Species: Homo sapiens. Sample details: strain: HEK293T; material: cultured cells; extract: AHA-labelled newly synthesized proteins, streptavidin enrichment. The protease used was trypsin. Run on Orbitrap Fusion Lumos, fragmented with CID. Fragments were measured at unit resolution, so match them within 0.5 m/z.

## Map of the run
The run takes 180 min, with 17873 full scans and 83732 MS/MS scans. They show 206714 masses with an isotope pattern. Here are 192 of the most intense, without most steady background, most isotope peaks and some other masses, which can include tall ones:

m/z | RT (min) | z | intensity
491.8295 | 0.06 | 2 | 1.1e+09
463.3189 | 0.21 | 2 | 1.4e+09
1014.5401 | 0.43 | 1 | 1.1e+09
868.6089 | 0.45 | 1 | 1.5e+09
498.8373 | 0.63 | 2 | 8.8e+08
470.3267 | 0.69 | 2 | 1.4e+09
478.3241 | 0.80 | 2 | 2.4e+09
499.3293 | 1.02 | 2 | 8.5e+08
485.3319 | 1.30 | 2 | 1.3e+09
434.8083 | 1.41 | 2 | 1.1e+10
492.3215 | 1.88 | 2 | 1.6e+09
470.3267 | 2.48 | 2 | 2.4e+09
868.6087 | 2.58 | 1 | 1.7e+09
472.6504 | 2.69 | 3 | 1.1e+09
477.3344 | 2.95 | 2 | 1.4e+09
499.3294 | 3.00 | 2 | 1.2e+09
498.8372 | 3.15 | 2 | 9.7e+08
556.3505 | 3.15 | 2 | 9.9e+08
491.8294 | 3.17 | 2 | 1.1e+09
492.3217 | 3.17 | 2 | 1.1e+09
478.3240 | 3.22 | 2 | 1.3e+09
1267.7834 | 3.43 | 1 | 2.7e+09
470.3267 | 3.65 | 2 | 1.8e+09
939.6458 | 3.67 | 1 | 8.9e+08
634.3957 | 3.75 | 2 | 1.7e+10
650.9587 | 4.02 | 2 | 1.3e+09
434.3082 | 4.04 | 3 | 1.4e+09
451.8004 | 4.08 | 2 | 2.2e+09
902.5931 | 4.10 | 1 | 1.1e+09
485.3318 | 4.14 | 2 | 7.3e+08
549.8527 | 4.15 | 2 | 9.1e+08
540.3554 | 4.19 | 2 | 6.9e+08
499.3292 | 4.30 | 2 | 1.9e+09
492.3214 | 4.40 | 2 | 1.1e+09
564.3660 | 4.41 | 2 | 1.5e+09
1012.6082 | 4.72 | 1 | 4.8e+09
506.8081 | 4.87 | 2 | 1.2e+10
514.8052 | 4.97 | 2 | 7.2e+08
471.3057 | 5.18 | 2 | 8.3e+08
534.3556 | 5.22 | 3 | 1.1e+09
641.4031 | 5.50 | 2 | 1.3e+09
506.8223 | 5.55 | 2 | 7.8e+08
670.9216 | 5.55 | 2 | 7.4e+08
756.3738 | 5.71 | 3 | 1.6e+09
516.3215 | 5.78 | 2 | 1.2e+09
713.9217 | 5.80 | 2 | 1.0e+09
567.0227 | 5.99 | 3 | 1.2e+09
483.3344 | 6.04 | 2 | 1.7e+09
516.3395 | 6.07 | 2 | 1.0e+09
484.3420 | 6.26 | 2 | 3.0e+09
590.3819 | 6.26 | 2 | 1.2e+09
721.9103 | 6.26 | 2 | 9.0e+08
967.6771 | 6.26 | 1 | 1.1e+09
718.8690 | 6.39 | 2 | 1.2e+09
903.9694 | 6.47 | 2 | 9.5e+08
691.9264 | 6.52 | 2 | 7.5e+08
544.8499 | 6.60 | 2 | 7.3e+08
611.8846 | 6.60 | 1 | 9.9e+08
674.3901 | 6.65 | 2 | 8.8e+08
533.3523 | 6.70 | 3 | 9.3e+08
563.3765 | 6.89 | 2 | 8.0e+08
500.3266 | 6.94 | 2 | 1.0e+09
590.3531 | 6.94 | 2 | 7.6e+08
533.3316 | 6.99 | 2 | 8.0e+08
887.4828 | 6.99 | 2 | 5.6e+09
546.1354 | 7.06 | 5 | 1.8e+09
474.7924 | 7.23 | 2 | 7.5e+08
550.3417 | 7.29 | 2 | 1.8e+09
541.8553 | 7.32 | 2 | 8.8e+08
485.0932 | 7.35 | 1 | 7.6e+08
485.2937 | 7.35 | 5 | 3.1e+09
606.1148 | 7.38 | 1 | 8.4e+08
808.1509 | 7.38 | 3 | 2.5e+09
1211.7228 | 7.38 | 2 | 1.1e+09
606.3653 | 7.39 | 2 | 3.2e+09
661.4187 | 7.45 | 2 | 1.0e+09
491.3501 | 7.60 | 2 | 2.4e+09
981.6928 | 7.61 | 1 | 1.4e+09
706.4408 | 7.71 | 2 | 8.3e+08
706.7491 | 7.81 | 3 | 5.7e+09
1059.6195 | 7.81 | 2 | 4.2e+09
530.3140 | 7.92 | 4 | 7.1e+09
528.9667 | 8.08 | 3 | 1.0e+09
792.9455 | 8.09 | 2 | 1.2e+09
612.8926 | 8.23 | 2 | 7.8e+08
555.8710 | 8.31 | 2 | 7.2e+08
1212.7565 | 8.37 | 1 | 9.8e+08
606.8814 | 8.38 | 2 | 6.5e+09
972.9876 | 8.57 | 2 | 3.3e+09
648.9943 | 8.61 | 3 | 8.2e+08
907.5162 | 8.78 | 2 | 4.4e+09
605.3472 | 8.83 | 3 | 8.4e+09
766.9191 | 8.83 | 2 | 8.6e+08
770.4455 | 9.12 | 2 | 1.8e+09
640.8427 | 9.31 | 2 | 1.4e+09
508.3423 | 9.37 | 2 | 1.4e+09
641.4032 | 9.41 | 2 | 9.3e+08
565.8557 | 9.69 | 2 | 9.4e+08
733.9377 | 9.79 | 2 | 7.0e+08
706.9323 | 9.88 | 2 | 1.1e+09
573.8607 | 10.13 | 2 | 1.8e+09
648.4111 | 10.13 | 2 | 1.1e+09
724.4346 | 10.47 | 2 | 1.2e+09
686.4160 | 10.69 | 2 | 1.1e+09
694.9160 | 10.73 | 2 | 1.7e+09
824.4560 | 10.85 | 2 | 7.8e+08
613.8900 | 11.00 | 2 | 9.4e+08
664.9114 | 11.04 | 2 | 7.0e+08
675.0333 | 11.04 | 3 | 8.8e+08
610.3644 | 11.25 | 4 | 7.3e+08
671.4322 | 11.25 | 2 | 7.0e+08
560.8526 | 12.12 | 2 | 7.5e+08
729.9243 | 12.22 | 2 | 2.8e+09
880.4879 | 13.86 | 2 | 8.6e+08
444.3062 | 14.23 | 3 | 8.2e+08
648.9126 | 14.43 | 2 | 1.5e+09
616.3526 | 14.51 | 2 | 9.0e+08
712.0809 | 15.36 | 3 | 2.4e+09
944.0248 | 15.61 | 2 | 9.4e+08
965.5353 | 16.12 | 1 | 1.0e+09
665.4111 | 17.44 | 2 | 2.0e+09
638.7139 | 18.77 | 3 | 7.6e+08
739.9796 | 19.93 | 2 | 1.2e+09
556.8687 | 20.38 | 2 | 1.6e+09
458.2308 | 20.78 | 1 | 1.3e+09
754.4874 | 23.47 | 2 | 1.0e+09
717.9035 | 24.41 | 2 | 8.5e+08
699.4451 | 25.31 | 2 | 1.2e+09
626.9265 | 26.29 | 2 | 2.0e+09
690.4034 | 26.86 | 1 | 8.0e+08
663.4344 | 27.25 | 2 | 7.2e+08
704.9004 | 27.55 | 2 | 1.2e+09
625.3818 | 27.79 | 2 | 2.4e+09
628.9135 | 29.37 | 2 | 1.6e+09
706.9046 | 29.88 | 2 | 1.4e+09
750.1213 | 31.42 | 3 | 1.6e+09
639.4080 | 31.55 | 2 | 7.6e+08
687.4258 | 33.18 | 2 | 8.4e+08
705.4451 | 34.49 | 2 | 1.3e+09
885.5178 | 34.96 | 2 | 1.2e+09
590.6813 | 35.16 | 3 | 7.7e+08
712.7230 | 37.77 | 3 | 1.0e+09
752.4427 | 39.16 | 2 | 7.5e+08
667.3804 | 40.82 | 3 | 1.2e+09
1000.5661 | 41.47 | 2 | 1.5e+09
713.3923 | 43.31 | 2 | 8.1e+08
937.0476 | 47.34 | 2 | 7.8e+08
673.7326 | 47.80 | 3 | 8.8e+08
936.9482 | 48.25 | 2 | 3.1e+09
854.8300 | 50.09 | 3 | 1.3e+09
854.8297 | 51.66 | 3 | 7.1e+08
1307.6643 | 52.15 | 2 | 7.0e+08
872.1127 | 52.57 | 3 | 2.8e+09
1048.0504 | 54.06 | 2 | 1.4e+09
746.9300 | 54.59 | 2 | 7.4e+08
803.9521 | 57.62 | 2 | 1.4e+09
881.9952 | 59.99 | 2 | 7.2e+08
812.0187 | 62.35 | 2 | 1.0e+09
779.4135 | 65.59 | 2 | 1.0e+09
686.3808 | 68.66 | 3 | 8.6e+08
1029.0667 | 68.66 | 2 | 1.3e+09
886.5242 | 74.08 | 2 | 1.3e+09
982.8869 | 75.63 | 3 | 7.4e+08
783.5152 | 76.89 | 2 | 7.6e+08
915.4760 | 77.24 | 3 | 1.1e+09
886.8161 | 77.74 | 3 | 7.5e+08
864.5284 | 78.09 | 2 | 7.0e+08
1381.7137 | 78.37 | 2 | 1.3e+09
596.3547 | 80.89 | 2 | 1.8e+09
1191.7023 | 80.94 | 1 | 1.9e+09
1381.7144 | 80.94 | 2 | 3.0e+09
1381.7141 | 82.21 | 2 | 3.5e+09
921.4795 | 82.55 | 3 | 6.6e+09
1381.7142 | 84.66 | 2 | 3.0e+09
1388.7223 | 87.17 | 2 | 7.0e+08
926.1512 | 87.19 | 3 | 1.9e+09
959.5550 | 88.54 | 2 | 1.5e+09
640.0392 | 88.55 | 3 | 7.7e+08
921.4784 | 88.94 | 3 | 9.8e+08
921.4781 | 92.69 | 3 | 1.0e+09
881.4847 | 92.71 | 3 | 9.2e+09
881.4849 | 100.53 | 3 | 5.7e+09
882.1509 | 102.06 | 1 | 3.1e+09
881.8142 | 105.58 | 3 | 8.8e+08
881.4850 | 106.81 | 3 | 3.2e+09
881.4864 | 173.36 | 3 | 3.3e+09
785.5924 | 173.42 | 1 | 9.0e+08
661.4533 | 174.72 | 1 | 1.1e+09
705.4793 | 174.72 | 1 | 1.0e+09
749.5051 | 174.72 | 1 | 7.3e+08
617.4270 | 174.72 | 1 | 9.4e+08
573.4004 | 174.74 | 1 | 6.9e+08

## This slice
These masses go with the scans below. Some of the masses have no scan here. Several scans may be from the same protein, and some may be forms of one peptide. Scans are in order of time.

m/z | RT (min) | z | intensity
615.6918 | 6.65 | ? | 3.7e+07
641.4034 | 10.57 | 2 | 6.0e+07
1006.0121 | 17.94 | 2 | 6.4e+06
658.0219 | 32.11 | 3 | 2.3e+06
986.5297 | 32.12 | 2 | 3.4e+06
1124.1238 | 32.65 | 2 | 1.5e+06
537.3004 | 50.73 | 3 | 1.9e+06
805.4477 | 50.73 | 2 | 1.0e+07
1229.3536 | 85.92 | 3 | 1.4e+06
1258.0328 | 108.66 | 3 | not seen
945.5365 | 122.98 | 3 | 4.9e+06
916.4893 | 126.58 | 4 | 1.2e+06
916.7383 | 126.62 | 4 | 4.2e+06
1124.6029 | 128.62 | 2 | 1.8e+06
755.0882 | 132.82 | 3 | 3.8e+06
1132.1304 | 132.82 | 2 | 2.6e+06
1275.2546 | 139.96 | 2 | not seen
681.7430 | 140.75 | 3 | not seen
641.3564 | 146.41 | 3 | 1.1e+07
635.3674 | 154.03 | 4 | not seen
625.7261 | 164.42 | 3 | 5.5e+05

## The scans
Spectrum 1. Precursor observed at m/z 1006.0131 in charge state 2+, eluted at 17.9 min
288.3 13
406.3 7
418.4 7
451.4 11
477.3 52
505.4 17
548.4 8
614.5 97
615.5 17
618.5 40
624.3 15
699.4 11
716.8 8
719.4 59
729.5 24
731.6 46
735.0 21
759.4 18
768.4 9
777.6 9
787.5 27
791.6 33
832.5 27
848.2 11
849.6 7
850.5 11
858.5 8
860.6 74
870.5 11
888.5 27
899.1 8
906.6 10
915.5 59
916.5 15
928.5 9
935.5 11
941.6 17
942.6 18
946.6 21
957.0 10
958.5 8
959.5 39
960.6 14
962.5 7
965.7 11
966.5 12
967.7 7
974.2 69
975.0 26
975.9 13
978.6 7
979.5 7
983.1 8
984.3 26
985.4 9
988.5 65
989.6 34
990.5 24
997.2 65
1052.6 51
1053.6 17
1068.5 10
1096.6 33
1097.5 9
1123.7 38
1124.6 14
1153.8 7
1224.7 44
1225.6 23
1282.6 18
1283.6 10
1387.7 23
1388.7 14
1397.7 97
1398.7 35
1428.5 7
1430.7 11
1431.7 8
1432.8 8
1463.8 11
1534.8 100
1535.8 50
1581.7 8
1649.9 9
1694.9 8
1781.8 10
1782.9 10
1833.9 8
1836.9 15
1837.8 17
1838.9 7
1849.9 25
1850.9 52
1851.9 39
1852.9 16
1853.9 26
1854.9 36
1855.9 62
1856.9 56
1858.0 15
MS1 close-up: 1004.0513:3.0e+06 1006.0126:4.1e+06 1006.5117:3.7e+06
Leading candidate: (tmtpro)-GDFYTAHGEDALLAAR
Certainty: secure
Close rivals: none close
Protein: DNA mismatch repair protein Msh2 (MSH2, P43246)
Fragment matches: 477.3 = b2 | 614.5 = y6 | 615.5 = y6 M+1 | 624.3 = b3 | 699.4 = b10(2+) | 729.5 = y7 | 735.0 = b11(2+) | 759.4 = a4 | 787.5 = b4 | 791.6 = b12(2+) | 848.2 = b13(2+) | 858.5 = y8 | 870.5 = b5-18 | 888.5 = b5 | 915.5 = y9 | 916.5 = y9 M+1 | 941.6 = b6-18 | 959.5 = b6 | 960.6 = b6 M+1 | 997.2 = precursor-18(2+) | 1052.6 = y10 | 1053.6 = y10 M+1 | 1068.5 = a7 | 1096.6 = b7 | 1097.5 = b7 M+1 | 1123.7 = y11 | 1124.6 = y11 M+1 | 1153.8 = b8 | 1224.7 = y12 | 1225.6 = y12 M+1 | 1282.6 = b9 | 1283.6 = b9 M+1 | 1387.7 = y13 | 1388.7 = y13 M+1 | 1397.7 = b10 | 1398.7 = b10 M+1 | 1534.8 = y14 | 1535.8 = y14 M+1 | 1581.7 = b12 | 1649.9 = y15 | 1694.9 = b13 | 1836.9 = b15 | 1837.8 = b15 M+1

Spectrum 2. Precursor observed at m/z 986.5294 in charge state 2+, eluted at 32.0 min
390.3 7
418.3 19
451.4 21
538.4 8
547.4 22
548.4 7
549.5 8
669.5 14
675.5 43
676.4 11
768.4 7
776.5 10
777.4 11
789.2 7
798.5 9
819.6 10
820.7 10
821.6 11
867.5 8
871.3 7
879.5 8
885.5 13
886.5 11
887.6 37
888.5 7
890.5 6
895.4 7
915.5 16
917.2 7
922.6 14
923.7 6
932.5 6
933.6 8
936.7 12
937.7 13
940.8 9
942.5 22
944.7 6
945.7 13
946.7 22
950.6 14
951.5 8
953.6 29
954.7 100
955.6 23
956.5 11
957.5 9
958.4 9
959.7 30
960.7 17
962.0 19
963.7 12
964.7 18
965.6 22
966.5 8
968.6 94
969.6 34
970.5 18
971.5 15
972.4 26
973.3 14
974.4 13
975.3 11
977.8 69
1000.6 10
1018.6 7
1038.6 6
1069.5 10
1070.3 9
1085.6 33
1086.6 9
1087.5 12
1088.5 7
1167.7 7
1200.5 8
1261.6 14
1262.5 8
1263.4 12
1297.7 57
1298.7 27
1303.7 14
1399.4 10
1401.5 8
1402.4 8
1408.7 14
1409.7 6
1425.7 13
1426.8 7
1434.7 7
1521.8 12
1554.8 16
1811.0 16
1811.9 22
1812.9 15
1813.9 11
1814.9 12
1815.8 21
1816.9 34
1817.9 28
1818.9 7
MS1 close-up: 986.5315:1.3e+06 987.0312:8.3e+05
Leading candidate: (tmtpro)-LEQPDLSSEMSK(tmtpro)
Certainty: secure
Close rivals: none close
Protein: General transcription factor 3C polypeptide 2 (GTF3C2, Q8WUA4)
Fragment matches: 390.3 = a1 | 418.3 = b1 | 451.4 = y1 | 538.4 = y2 | 547.4 = b2 | 548.4 = b2 M+1 | 669.5 = y3 | 675.5 = b3 | 676.4 = b3 M+1 | 798.5 = y4 | 867.5 = y5-18 | 885.5 = y5 | 887.6 = b5 | 888.5 = b5 M+1 | 972.4 = y6 | 973.3 = y6 M+1 | 977.8 = precursor-18(2+) | 1000.6 = b6 | 1069.5 = b7-18 | 1085.6 = y7 | 1086.6 = y7 M+1 | 1087.5 = b7 | 1088.5 = b7 M+1 | 1200.5 = y8 | 1297.7 = y9 | 1298.7 = y9 M+1 | 1303.7 = b9 | 1408.7 = y10-17 | 1409.7 = y10-17 M+1 | 1425.7 = y10 | 1426.8 = y10 M+1 | 1434.7 = b10 | 1521.8 = b11 | 1554.8 = y11

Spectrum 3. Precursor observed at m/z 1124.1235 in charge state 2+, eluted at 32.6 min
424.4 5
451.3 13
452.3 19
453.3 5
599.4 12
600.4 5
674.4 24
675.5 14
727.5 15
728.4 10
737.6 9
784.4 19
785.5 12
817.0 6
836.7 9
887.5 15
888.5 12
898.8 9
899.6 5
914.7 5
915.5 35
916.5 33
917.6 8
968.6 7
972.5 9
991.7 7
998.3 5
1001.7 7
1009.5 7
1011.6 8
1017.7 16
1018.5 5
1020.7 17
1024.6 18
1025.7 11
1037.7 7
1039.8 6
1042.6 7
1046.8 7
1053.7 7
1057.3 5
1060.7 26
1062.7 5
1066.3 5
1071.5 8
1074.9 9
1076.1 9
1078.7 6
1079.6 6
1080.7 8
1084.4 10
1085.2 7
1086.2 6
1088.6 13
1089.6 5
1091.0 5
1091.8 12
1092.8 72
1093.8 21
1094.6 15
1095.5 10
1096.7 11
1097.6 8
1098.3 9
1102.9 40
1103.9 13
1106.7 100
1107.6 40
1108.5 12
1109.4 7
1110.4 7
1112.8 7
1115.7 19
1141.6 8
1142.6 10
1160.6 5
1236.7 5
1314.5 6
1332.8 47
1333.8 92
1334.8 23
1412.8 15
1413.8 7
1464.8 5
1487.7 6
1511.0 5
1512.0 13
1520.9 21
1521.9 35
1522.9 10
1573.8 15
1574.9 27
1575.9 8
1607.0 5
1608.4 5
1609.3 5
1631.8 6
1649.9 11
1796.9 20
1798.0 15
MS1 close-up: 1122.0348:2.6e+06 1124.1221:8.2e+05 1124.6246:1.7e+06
Leading candidate: (tmtpro)-FFQGMPEK(tmtpro)PTTTVR
Certainty: secure
Close rivals: none close
Protein: DNA mismatch repair protein Msh2 (MSH2, P43246)
Fragment matches: 424.4 = a1 | 452.3 = b1 | 453.3 = b1 M+1 | 599.4 = b2 | 600.4 = b2 M+1 | 674.4 = y6 | 675.5 = y6 M+1 | 727.5 = b3 | 784.4 = b4 | 785.5 = b4 M+1 | 887.5 = a5 | 898.8 = y13(2+) | 915.5 = b5 | 1106.7 = y7 | 1107.6 = y7 M+1 | 1141.6 = b7 | 1332.8 = y9 | 1520.9 = y11 | 1573.8 = b8

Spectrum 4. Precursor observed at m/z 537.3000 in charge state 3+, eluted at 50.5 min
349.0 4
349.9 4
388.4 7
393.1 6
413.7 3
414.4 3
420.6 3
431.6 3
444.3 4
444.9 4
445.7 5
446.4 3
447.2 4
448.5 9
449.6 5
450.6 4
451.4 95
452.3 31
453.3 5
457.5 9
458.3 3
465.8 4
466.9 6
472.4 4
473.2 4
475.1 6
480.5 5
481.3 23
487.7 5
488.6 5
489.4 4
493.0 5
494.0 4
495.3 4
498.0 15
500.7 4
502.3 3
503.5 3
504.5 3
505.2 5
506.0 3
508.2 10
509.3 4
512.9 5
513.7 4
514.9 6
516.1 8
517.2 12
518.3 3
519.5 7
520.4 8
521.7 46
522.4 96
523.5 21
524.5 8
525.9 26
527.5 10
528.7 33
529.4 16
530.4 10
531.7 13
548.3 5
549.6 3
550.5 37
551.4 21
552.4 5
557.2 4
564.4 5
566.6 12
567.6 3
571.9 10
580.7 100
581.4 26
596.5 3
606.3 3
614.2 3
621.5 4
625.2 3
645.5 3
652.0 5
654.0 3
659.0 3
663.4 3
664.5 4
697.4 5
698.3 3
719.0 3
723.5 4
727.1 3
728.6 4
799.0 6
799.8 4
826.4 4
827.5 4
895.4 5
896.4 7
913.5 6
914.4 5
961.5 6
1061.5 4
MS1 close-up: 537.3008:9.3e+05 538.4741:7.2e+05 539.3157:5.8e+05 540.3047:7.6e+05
Leading candidate: (tmtpro)-MNFESFVK(tmtpro)
Certainty: probable
Close rivals: none close
Protein: DNA mismatch repair protein Msh2 (MSH2, P43246)
Fragment matches: 448.5 = b5-18(2+) or y5-18(2+) | 451.4 = y1 | 452.3 = y1 M+1 | 457.5 = y5(2+) or b5(2+) | 521.7 = b6-18(2+) or y6-18(2+) | 522.4 = a2 | 531.7 = precursor-18(3+) | 550.5 = y2 | 580.7 = b7(2+) | 826.4 = b4

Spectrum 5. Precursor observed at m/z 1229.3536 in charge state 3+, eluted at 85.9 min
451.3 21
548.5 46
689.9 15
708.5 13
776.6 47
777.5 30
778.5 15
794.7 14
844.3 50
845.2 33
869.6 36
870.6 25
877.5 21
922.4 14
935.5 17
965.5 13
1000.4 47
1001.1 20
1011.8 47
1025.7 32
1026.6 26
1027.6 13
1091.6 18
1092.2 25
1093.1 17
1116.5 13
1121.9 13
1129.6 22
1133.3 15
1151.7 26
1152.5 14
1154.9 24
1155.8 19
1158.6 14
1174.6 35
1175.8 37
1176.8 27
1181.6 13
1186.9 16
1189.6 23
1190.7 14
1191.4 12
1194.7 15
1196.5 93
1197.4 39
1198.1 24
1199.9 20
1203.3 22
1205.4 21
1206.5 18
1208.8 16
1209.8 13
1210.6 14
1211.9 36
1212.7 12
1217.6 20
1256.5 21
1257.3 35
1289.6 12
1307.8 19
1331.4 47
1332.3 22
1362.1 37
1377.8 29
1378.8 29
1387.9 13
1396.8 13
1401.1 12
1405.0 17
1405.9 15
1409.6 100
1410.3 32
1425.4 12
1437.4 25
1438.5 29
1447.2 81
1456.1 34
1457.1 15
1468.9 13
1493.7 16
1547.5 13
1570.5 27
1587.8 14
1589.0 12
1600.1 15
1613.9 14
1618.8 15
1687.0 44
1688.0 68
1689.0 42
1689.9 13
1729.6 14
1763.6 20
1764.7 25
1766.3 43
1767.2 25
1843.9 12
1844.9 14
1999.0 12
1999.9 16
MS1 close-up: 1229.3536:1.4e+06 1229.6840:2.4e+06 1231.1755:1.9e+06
Leading candidate: (tmtpro)-R(cit)PQQPNPPSAPLVPGLLDQSNPLSTPMPK(tmtpro)
Certainty: probable
Close rivals: none close
Protein: General transcription factor 3C polypeptide 2 (GTF3C2, Q8WUA4)
Fragment matches: 451.3 = y1 | 548.5 = y2 | 689.9 = b10(2+) | 776.6 = y4 | 777.5 = y4 M+1 | 877.5 = y5 | 1000.4 = y16(2+) | 1025.7 = b17-18(2+) | 1092.2 = b18(2+) | 1154.9 = y19(2+) | 1174.6 = y8 | 1199.9 = b20(2+) | 1307.8 = b9 | 1362.1 = b23(2+) | 1378.8 = b10 | 1387.9 = y24(2+) | 1456.1 = b25(2+) | 1618.8 = y12 or b28(2+) | 1688.0 = b13 | 1689.0 = b13 M+1 | 1999.0 = y16 | 1999.9 = y16 M+1

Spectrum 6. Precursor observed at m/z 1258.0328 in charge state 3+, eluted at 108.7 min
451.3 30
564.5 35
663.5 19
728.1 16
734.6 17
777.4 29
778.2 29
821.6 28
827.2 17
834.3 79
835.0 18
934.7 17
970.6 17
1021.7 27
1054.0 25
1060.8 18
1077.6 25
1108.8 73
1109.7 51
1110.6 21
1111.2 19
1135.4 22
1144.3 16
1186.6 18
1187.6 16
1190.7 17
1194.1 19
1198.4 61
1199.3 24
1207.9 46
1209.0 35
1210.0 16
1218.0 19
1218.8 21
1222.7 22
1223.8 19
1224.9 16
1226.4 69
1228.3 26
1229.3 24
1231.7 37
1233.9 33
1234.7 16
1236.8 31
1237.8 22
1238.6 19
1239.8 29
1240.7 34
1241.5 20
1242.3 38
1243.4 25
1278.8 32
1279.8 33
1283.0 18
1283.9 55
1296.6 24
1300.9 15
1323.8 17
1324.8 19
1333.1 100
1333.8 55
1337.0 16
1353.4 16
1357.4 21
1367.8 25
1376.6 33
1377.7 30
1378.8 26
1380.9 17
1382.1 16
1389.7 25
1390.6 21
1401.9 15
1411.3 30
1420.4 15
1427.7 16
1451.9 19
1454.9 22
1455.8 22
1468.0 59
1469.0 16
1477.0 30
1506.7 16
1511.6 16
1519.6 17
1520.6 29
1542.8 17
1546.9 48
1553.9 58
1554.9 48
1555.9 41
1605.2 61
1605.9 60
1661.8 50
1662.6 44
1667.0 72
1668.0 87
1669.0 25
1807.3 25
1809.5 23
Leading candidate: (tmtpro)-K(tmtpro)GEQMNSAVLPEMENQVAVSSLSAVIK(tmtpro)
Certainty: secure
Close rivals: none close
Protein: DNA mismatch repair protein Msh2 (MSH2, P43246)
Fragment matches: 451.3 = y1 | 564.5 = y2 | 663.5 = y3 | 728.1 = b8(2+) | 734.6 = y4 | 821.6 = y5 | 834.3 = b10(2+) | 934.7 = y6 | 1021.7 = y7 | 1108.8 = y8 | 1109.7 = y8 M+1 | 1198.4 = b16(2+) | 1207.9 = y9 | 1209.0 = y9 M+1 | 1278.8 = y10 | 1323.8 = b19-18(2+) | 1333.1 = b19(2+) | 1376.6 = b20(2+) | 1454.9 = b8 | 1455.8 = b8 M+1 | 1553.9 = b9 | 1554.9 = b9 M+1 | 1605.2 = b25(2+) | 1661.8 = b26(2+) | 1667.0 = b10 | 1668.0 = b10 M+1

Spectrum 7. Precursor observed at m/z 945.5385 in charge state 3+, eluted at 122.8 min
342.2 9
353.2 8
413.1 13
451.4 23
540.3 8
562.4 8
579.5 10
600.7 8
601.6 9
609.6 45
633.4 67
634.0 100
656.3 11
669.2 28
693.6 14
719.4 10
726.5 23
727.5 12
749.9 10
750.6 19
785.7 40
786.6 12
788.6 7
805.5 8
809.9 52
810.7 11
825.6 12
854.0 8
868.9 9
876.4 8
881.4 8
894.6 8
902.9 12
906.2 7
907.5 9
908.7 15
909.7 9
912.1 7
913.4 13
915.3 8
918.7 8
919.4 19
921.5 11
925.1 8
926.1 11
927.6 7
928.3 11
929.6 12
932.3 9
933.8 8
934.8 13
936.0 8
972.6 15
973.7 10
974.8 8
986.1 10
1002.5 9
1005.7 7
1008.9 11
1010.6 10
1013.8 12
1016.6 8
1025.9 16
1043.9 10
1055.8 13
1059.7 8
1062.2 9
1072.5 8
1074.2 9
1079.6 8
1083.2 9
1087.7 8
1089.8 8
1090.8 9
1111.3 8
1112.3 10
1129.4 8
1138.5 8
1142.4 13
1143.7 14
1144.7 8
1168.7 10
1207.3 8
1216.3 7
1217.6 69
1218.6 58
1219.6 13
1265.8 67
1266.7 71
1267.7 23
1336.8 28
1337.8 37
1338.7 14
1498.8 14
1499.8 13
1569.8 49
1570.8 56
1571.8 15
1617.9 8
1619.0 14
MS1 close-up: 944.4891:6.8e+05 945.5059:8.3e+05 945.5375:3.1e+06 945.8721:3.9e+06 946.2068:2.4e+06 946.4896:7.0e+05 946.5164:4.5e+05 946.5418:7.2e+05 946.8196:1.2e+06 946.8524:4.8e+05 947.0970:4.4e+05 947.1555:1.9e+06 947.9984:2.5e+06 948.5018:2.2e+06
Leading candidate: (ac)-ADLANEEK(tmtpro)PAIAPPVFVFQK(tmtpro)
Certainty: secure
Close rivals: none close
Protein: Ran-binding protein 3 (RANBP3, Q9H6Z4)
Fragment matches: 342.2 = b3 | 413.1 = b4 | 451.4 = y1 | 562.4 = y2-17 | 579.5 = y2 | 609.6 = b8(2+) | 633.4 = y8(2+) | 656.3 = b6 | 693.6 = b10(2+) | 726.5 = y3 | 727.5 = y3 M+1 | 749.9 = b11(2+) | 785.7 = b12(2+) | 809.9 = y12(2+) | 825.6 = y4 | 932.3 = b15(2+) | 972.6 = y5 | 973.7 = y5 M+1 | 1005.7 = b16(2+) | 1016.6 = y13-18(2+) | 1025.9 = y13(2+) | 1168.7 = y7 | 1217.6 = b8 | 1218.6 = b8 M+1 | 1265.8 = y8 | 1336.8 = y9 | 1498.8 = b11 | 1499.8 = b11 M+1 | 1569.8 = b12 | 1570.8 = b12 M+1 | 1617.9 = y12

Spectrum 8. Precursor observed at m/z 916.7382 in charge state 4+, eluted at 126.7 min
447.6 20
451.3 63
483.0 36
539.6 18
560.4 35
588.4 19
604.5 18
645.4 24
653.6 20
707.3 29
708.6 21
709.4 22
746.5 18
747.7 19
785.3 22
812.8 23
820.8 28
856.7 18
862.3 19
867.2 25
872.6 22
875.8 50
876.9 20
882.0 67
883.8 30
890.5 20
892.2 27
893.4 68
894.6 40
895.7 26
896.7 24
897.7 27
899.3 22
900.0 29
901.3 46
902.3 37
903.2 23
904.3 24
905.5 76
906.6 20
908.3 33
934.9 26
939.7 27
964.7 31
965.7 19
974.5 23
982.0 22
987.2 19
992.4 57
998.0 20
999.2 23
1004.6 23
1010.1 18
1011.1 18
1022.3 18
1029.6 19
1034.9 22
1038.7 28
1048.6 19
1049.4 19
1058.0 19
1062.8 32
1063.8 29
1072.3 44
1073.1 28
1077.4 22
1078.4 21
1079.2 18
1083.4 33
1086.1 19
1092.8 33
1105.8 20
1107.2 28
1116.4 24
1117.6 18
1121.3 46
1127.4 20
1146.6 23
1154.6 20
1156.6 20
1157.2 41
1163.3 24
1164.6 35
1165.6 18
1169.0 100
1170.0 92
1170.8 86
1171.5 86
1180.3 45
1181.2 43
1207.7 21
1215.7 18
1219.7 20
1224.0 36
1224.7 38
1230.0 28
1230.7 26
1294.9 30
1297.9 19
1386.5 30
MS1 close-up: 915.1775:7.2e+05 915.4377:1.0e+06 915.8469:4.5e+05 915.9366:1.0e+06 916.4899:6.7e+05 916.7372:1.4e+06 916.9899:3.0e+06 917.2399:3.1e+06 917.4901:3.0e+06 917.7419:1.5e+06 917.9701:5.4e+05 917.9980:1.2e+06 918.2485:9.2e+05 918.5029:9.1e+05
Leading candidate: (tmtpro)-LAAFADALEFADEEK(tmtpro)ESPVEFTGHK(tmtpro)
Certainty: secure
Close rivals: none close
Protein: Polynucleotide 5'-hydroxyl-kinase NOL9 (NOL9, Q5SY16)
Fragment matches: 451.3 = y1 | 560.4 = b3 | 588.4 = y2 | 645.4 = y3 | 707.3 = b4 | 746.5 = y4 | 893.4 = y5 or b6 | 1062.8 = y13(2+) | 1180.3 = b16(2+) | 1224.0 = b17(2+) | 1386.5 = y19(2+) or b20(2+)

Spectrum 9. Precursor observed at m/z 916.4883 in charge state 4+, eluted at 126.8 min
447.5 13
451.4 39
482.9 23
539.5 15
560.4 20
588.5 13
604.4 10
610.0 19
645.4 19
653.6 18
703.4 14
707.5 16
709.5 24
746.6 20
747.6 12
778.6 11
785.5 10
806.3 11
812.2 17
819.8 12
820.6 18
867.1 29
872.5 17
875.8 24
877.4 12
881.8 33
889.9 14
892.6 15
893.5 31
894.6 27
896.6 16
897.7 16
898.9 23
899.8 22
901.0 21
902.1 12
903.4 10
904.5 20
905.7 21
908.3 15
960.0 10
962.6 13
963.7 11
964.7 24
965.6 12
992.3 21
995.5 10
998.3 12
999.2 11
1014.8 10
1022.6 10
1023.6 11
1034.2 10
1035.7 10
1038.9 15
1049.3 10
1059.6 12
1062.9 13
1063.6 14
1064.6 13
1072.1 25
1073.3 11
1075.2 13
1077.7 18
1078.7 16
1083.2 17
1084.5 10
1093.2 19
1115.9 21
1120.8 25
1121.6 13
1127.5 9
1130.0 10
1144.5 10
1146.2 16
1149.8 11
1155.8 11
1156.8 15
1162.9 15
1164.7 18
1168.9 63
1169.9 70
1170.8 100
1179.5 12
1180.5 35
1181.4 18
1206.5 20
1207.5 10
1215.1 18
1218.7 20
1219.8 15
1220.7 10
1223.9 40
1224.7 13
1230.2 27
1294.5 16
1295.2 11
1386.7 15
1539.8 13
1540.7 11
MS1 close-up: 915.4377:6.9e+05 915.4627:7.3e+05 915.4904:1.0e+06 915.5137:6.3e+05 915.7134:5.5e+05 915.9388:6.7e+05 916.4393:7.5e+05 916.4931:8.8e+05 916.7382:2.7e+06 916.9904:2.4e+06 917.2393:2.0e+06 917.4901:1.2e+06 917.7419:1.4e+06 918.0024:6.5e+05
Compared with scan 8, the neutral mass is about 1.00 Da lighter. Shared peaks include scan 8's y1, y2, y3 and y4.
Leading candidate: FRLAAFADALEFADEEK(tmtpro)ESPVEFTGHK(tmtpro)
Certainty: probable
Close rivals: none close
Protein: Polynucleotide 5'-hydroxyl-kinase NOL9 (NOL9, Q5SY16)
Fragment matches: 451.4 = y1 | 588.5 = y2 | 645.4 = y3 | 746.6 = y4 | 747.6 = y4 M+1 | 892.6 = b8 | 893.5 = y5 | 898.9 = b16(2+) | 1022.6 = y6 | 1059.6 = b10-17 or y23(3+) | 1120.8 = y14(2+) or y25(3+) | 1170.8 = b18-18(2+) | 1218.7 = y8 | 1219.8 = y8 M+1 | 1294.5 = y17(2+)

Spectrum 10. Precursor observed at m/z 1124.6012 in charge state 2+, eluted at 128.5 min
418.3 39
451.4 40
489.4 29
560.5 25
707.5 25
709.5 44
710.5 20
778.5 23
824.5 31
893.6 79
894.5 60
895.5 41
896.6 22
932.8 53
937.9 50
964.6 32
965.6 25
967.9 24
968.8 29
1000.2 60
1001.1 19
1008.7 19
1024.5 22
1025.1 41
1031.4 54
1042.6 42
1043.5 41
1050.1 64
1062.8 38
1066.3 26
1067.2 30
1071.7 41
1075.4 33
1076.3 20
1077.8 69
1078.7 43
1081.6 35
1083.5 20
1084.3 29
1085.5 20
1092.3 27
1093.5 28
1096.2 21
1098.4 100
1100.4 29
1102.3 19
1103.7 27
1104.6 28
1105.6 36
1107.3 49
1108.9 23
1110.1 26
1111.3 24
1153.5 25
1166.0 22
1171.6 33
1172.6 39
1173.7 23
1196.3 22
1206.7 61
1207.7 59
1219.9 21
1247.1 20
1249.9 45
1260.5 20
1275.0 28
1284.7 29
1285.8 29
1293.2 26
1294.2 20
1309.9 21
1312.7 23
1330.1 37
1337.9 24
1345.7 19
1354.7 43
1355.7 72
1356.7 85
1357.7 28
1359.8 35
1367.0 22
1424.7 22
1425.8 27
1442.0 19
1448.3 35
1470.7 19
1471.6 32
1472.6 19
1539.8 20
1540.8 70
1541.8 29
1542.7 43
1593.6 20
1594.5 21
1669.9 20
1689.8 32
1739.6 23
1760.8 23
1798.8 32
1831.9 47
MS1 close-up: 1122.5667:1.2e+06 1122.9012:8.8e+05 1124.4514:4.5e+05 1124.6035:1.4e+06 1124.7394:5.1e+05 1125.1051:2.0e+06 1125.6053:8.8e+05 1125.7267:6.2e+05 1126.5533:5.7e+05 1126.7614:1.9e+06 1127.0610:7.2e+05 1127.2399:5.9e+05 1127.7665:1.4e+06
Relative to scan 8, the neutral mass is about 1415.74 Da lighter. Recurring here: that scan's b3, b4 and y1.
Leading candidate: (tmtpro)-LAAFADALEFADEEK(tmtpro)
Certainty: secure
Close rivals: none close
Protein: Polynucleotide 5'-hydroxyl-kinase NOL9 (NOL9, Q5SY16)
Fragment matches: 418.3 = b1 | 451.4 = y1 | 489.4 = b2 | 560.5 = b3 | 707.5 = b4 | 709.5 = y3 | 710.5 = y3 M+1 | 778.5 = b5 | 824.5 = y4 | 893.6 = b6 | 964.6 = b7 | 965.6 = b7 M+1 | 1042.6 = y6 | 1171.6 = y7 | 1206.7 = b9 | 1207.7 = b9 M+1 | 1284.7 = y8 | 1285.8 = y8 M+1 | 1355.7 = y9 | 1424.7 = b11 | 1470.7 = y10 | 1539.8 = b12 | 1541.8 = y11

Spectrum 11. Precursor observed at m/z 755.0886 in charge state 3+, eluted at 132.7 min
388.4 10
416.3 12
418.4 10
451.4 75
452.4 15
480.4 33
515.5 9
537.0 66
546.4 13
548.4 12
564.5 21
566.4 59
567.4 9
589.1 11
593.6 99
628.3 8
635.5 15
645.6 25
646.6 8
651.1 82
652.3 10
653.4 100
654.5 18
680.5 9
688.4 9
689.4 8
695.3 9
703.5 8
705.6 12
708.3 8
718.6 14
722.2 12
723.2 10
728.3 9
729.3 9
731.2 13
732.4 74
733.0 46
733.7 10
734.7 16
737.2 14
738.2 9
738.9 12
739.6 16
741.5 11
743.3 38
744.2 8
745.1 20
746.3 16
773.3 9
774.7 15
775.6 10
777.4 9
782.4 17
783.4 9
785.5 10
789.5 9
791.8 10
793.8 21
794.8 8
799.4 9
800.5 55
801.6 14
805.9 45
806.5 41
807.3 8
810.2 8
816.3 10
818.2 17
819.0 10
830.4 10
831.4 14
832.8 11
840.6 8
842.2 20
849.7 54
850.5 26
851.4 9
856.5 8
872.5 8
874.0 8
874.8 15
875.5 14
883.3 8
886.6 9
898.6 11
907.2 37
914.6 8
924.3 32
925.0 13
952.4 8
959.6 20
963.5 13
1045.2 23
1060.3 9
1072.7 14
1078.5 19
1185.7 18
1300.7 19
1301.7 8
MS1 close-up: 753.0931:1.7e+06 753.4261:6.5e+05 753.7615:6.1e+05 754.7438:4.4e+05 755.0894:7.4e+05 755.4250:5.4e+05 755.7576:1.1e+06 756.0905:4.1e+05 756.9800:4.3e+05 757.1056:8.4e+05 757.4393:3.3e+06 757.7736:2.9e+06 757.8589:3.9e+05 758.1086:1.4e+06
Leading candidate: (tmtpro)-LQVGQELIDYFSDK(tmtpro)
Certainty: secure
Close rivals: none close
Protein: CLIP-associating protein 1 (CLASP1, Q7Z460)
Fragment matches: 418.4 = b1 | 451.4 = y1 | 452.4 = y1 M+1 | 537.0 = b7(2+) | 546.4 = b2 | 548.4 = y2-18 | 566.4 = y2 | 567.4 = y2 M+1 | 593.6 = b8(2+) | 635.5 = y3-18 | 651.1 = b9(2+) | 653.4 = y3 | 654.5 = y3 M+1 | 732.4 = b10(2+) | 800.5 = y4 | 801.6 = y4 M+1 | 805.9 = b11(2+) | 810.2 = y11(2+) | 840.6 = b12-18(2+) | 849.7 = b12(2+) | 907.2 = b13(2+) | 914.6 = y13-18(2+) | 959.6 = b6 | 963.5 = y5 | 1072.7 = b7 | 1078.5 = y6 | 1185.7 = b8 | 1300.7 = b9 | 1301.7 = b9 M+1

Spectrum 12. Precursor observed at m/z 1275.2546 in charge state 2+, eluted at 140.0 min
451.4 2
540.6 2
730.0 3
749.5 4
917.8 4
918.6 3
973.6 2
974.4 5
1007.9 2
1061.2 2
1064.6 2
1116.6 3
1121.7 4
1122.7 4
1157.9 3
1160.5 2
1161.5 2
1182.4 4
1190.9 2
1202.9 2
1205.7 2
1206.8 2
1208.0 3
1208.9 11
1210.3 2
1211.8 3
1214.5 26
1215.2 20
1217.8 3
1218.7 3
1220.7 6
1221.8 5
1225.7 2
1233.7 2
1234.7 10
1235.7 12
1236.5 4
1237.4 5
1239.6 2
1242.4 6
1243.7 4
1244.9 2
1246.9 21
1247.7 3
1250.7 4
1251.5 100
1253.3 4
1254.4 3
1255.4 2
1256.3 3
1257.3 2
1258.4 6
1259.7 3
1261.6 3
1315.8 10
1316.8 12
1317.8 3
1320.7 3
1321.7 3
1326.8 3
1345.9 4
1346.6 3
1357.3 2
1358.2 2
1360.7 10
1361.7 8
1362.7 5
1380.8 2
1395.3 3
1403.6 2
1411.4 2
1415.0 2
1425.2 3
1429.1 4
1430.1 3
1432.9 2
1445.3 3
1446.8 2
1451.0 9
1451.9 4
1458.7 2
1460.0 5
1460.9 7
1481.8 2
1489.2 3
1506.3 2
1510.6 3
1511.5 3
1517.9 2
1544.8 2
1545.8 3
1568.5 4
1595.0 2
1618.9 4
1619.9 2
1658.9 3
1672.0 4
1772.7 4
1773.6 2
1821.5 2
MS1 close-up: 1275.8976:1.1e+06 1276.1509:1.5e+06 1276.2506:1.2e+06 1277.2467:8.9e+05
Leading candidate: (tmtpro)-LYQGINQLPNVIQALEK(tmtpro)
Certainty: probable
Close rivals: none close
Protein: DNA mismatch repair protein Msh2 (MSH2, P43246)
Fragment matches: 451.4 = y1 | 749.5 = b4-17 | 1121.7 = b7 | 1217.8 = b8-17 | 1234.7 = b8 | 1315.8 = y9 | 1544.8 = b11

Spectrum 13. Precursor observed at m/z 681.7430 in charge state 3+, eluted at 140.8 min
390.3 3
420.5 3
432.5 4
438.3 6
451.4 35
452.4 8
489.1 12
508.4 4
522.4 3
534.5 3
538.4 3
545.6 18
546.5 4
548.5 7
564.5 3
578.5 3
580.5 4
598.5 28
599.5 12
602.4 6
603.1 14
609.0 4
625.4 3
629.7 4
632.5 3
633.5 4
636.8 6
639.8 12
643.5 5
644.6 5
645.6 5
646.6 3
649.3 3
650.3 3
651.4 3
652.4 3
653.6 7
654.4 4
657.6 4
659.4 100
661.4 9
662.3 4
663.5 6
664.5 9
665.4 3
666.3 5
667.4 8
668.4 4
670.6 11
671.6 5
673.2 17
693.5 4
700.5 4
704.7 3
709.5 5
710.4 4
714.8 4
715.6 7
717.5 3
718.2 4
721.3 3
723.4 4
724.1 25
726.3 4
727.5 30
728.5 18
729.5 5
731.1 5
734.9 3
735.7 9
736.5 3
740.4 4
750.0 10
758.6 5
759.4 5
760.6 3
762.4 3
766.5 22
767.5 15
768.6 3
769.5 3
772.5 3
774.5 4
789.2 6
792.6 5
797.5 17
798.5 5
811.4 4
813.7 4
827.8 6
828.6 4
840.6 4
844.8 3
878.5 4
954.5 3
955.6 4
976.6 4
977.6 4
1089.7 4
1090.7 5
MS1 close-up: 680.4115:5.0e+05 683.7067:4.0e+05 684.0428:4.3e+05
Leading candidate: (tmtpro)-SNFLPLLNIEFK(tmtpro)
Certainty: secure
Close rivals: none close
Protein: DENN domain-containing protein 4C (DENND4C, Q5VZ89)
Fragment matches: 451.4 = y1 | 452.4 = y1 M+1 | 489.1 = b6(2+) | 545.6 = b7(2+) | 598.5 = y2 | 599.5 = y2 M+1 | 639.8 = y8(2+) | 727.5 = y3 | 728.5 = y3 M+1 | 766.5 = b4 | 840.6 = y4 | 954.5 = y5 | 976.6 = b6 | 1089.7 = b7

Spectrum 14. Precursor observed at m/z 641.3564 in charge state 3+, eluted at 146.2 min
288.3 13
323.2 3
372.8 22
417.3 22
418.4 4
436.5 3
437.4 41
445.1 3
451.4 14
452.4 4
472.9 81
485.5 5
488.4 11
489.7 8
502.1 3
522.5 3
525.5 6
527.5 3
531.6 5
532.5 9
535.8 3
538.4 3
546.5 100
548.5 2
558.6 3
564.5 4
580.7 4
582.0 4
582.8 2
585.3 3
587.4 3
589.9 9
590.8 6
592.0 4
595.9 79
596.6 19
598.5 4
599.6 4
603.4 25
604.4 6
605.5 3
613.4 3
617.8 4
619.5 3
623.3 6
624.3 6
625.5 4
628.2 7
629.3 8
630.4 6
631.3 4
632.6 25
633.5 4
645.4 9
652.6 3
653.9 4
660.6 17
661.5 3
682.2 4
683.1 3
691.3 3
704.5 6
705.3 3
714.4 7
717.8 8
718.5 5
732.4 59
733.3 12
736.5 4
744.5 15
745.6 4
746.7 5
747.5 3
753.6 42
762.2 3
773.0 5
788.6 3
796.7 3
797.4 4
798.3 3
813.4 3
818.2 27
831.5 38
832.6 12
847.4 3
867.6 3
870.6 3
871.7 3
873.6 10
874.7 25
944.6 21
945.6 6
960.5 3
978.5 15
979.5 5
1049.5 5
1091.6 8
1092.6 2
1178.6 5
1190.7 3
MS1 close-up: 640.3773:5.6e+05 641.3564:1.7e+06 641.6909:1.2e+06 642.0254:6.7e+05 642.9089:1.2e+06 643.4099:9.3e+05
Leading candidate: (tmtpro)-LNLVEAFVEDAELR
Certainty: secure
Close rivals: none close
Protein: DNA mismatch repair protein Msh2 (MSH2, P43246)
Fragment matches: 288.3 = y2 | 372.8 = b4(2+) | 417.3 = y3 | 437.4 = b5(2+) | 472.9 = b6(2+) | 488.4 = y4 | 532.5 = b2 | 546.5 = b7(2+) | 585.3 = y5-18 | 589.9 = y10(2+) | 595.9 = b8(2+) | 603.4 = y5 | 604.4 = y5 M+1 | 645.4 = b3 | 660.6 = b9(2+) | 732.4 = y6 | 733.3 = y6 M+1 | 744.5 = b4 | 745.6 = b4 M+1 | 753.6 = b11(2+) | 818.2 = b12(2+) | 831.5 = y7 | 832.6 = y7 M+1 | 873.6 = b5 | 874.7 = b13(2+) | 944.6 = b6 | 945.6 = b6 M+1 | 978.5 = y8 | 979.5 = y8 M+1 | 1049.5 = y9 | 1091.6 = b7 | 1092.6 = b7 M+1 | 1178.6 = y10 | 1190.7 = b8

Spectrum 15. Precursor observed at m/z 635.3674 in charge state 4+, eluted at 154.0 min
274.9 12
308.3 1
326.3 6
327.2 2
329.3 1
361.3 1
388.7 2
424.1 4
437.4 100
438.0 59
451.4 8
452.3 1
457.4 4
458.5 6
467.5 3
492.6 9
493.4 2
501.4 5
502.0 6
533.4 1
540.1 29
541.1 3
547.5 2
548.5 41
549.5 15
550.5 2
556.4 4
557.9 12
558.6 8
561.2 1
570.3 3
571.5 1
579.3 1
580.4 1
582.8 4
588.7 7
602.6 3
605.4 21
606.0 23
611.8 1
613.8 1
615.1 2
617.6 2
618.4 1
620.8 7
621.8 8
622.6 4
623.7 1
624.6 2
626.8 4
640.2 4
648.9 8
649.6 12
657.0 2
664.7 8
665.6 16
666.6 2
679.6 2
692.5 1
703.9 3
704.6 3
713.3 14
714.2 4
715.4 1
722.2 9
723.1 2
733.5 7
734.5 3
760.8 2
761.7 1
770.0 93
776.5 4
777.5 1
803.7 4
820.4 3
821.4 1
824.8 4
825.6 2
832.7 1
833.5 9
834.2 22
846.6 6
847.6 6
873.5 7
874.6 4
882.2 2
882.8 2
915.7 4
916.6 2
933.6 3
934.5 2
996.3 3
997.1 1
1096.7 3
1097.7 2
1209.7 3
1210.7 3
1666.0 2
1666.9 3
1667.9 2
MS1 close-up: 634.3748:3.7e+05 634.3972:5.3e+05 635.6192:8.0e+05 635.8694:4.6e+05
Leading candidate: (tmtpro)-DLSILSYLSQLQPPMPK(tmtpro)
Certainty: secure
Close rivals: none close
Protein: Polynucleotide 5'-hydroxyl-kinase NOL9 (NOL9, Q5SY16)
Fragment matches: 274.9 = y2(2+) | 437.4 = y5(2+) | 451.4 = y1 | 452.3 = y1 M+1 | 501.4 = y6(2+) | 548.5 = y2 | 549.5 = y2 M+1 | 557.9 = y7(2+) | 605.4 = b8(2+) | 648.9 = b9(2+) | 665.6 = y9(2+) | 713.3 = b10(2+) or y10-18(2+) | 722.2 = y10(2+) | 733.5 = b4 | 734.5 = b4 M+1 | 776.5 = y4 | 777.5 = y4 M+1 | 803.7 = y11(2+) | 833.5 = b12(2+) | 846.6 = b5 | 873.5 = y5 | 874.6 = y5 M+1 | 882.2 = b13(2+) | 915.7 = b6-18 | 916.6 = b6-18 M+1 | 933.6 = b6 | 934.5 = b6 M+1 | 996.3 = b15(2+) | 1096.7 = b7 | 1209.7 = b8 | 1210.7 = b8 M+1 | 1666.0 = b12

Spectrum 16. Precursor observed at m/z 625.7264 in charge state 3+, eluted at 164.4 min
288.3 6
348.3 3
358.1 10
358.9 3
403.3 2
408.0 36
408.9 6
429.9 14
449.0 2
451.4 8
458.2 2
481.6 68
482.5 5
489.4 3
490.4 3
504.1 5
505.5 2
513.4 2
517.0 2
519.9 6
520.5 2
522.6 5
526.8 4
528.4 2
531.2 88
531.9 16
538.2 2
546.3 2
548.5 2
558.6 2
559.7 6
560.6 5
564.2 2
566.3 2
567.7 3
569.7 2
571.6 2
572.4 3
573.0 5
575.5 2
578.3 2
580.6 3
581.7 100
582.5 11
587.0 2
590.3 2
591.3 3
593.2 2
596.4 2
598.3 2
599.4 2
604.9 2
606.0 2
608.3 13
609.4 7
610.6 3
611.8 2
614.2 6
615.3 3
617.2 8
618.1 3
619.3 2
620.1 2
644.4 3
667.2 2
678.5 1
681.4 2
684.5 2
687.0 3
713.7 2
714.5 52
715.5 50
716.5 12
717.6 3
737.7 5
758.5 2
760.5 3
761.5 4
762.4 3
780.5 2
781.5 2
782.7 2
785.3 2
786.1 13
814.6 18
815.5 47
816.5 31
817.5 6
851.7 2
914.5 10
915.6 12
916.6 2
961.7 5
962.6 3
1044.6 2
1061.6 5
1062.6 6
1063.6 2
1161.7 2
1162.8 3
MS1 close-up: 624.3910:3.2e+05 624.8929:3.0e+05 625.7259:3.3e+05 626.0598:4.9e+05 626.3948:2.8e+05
Leading candidate: (tmtpro)-LLLAVFVTPLTDLR
Certainty: secure
Close rivals: none close
Protein: DNA mismatch repair protein Msh2 (MSH2, P43246)
Fragment matches: 288.3 = y2 | 358.1 = y6(2+) or b4(2+) | 408.0 = y7(2+) or b5(2+) | 481.6 = b6(2+) | 531.2 = b7(2+) or y9(2+) | 581.7 = b8(2+) | 644.4 = b3 | 714.5 = y6 | 814.6 = b5 | 815.5 = y7 | 816.5 = y7 M+1 | 914.5 = y8 | 961.7 = b6 | 962.6 = b6 M+1 | 1061.6 = y9

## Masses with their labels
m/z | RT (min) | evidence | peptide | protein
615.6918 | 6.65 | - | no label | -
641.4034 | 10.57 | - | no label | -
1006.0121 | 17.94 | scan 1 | (tmtpro)-GDFYTAHGEDALLAAR | MSH2
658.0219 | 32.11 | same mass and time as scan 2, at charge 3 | (tmtpro)-LEQPDLSSEMSK(tmtpro) | GTF3C2
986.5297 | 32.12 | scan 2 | (tmtpro)-LEQPDLSSEMSK(tmtpro) | GTF3C2
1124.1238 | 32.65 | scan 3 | (tmtpro)-FFQGMPEK(tmtpro)PTTTVR | MSH2
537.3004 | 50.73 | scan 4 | (tmtpro)-MNFESFVK(tmtpro) | MSH2
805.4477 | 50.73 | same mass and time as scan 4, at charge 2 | (tmtpro)-MNFESFVK(tmtpro) | MSH2
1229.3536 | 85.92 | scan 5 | (tmtpro)-R(cit)PQQPNPPSAPLVPGLLDQSNPLSTPMPK(tmtpro) | GTF3C2
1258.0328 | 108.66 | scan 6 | (tmtpro)-K(tmtpro)GEQMNSAVLPEMENQVAVSSLSAVIK(tmtpro) | MSH2
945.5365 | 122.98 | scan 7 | (ac)-ADLANEEK(tmtpro)PAIAPPVFVFQK(tmtpro) | RANBP3
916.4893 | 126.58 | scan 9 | FRLAAFADALEFADEEK(tmtpro)ESPVEFTGHK(tmtpro) | NOL9
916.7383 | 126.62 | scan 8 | (tmtpro)-LAAFADALEFADEEK(tmtpro)ESPVEFTGHK(tmtpro) | NOL9
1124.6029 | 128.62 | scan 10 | (tmtpro)-LAAFADALEFADEEK(tmtpro) | NOL9
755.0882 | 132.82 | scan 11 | (tmtpro)-LQVGQELIDYFSDK(tmtpro) | CLASP1
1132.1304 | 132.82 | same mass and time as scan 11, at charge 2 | (tmtpro)-LQVGQELIDYFSDK(tmtpro) | CLASP1
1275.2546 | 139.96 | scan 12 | (tmtpro)-LYQGINQLPNVIQALEK(tmtpro) | MSH2
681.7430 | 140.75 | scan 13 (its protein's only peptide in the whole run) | (tmtpro)-SNFLPLLNIEFK(tmtpro) | DENND4C (rests on one peptide)
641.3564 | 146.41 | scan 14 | (tmtpro)-LNLVEAFVEDAELR | MSH2
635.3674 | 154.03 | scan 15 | (tmtpro)-DLSILSYLSQLQPPMPK(tmtpro) | NOL9
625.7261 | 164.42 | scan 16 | (tmtpro)-LLLAVFVTPLTDLR | MSH2

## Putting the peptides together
- Scans 1, 3, 4, 6, 12, 14 and 16: 7 peptides of DNA mismatch repair protein Msh2 (MSH2, P43246). These scans cover residues 22-35, 40-55, 83-90, 249-275, 360-373, 407-423 and 431-444 of its 934 residues.
- Scans 2 and 5: 2 peptides of General transcription factor 3C polypeptide 2 (GTF3C2, Q8WUA4). These scans cover residues 79-90 and 113-141 of its 911 residues.
- Scans 8, 9, 10 and 15: 4 peptides of Polynucleotide 5'-hydroxyl-kinase NOL9 (NOL9, Q5SY16). These scans cover residues 469-495 and 521-537 of its 702 residues.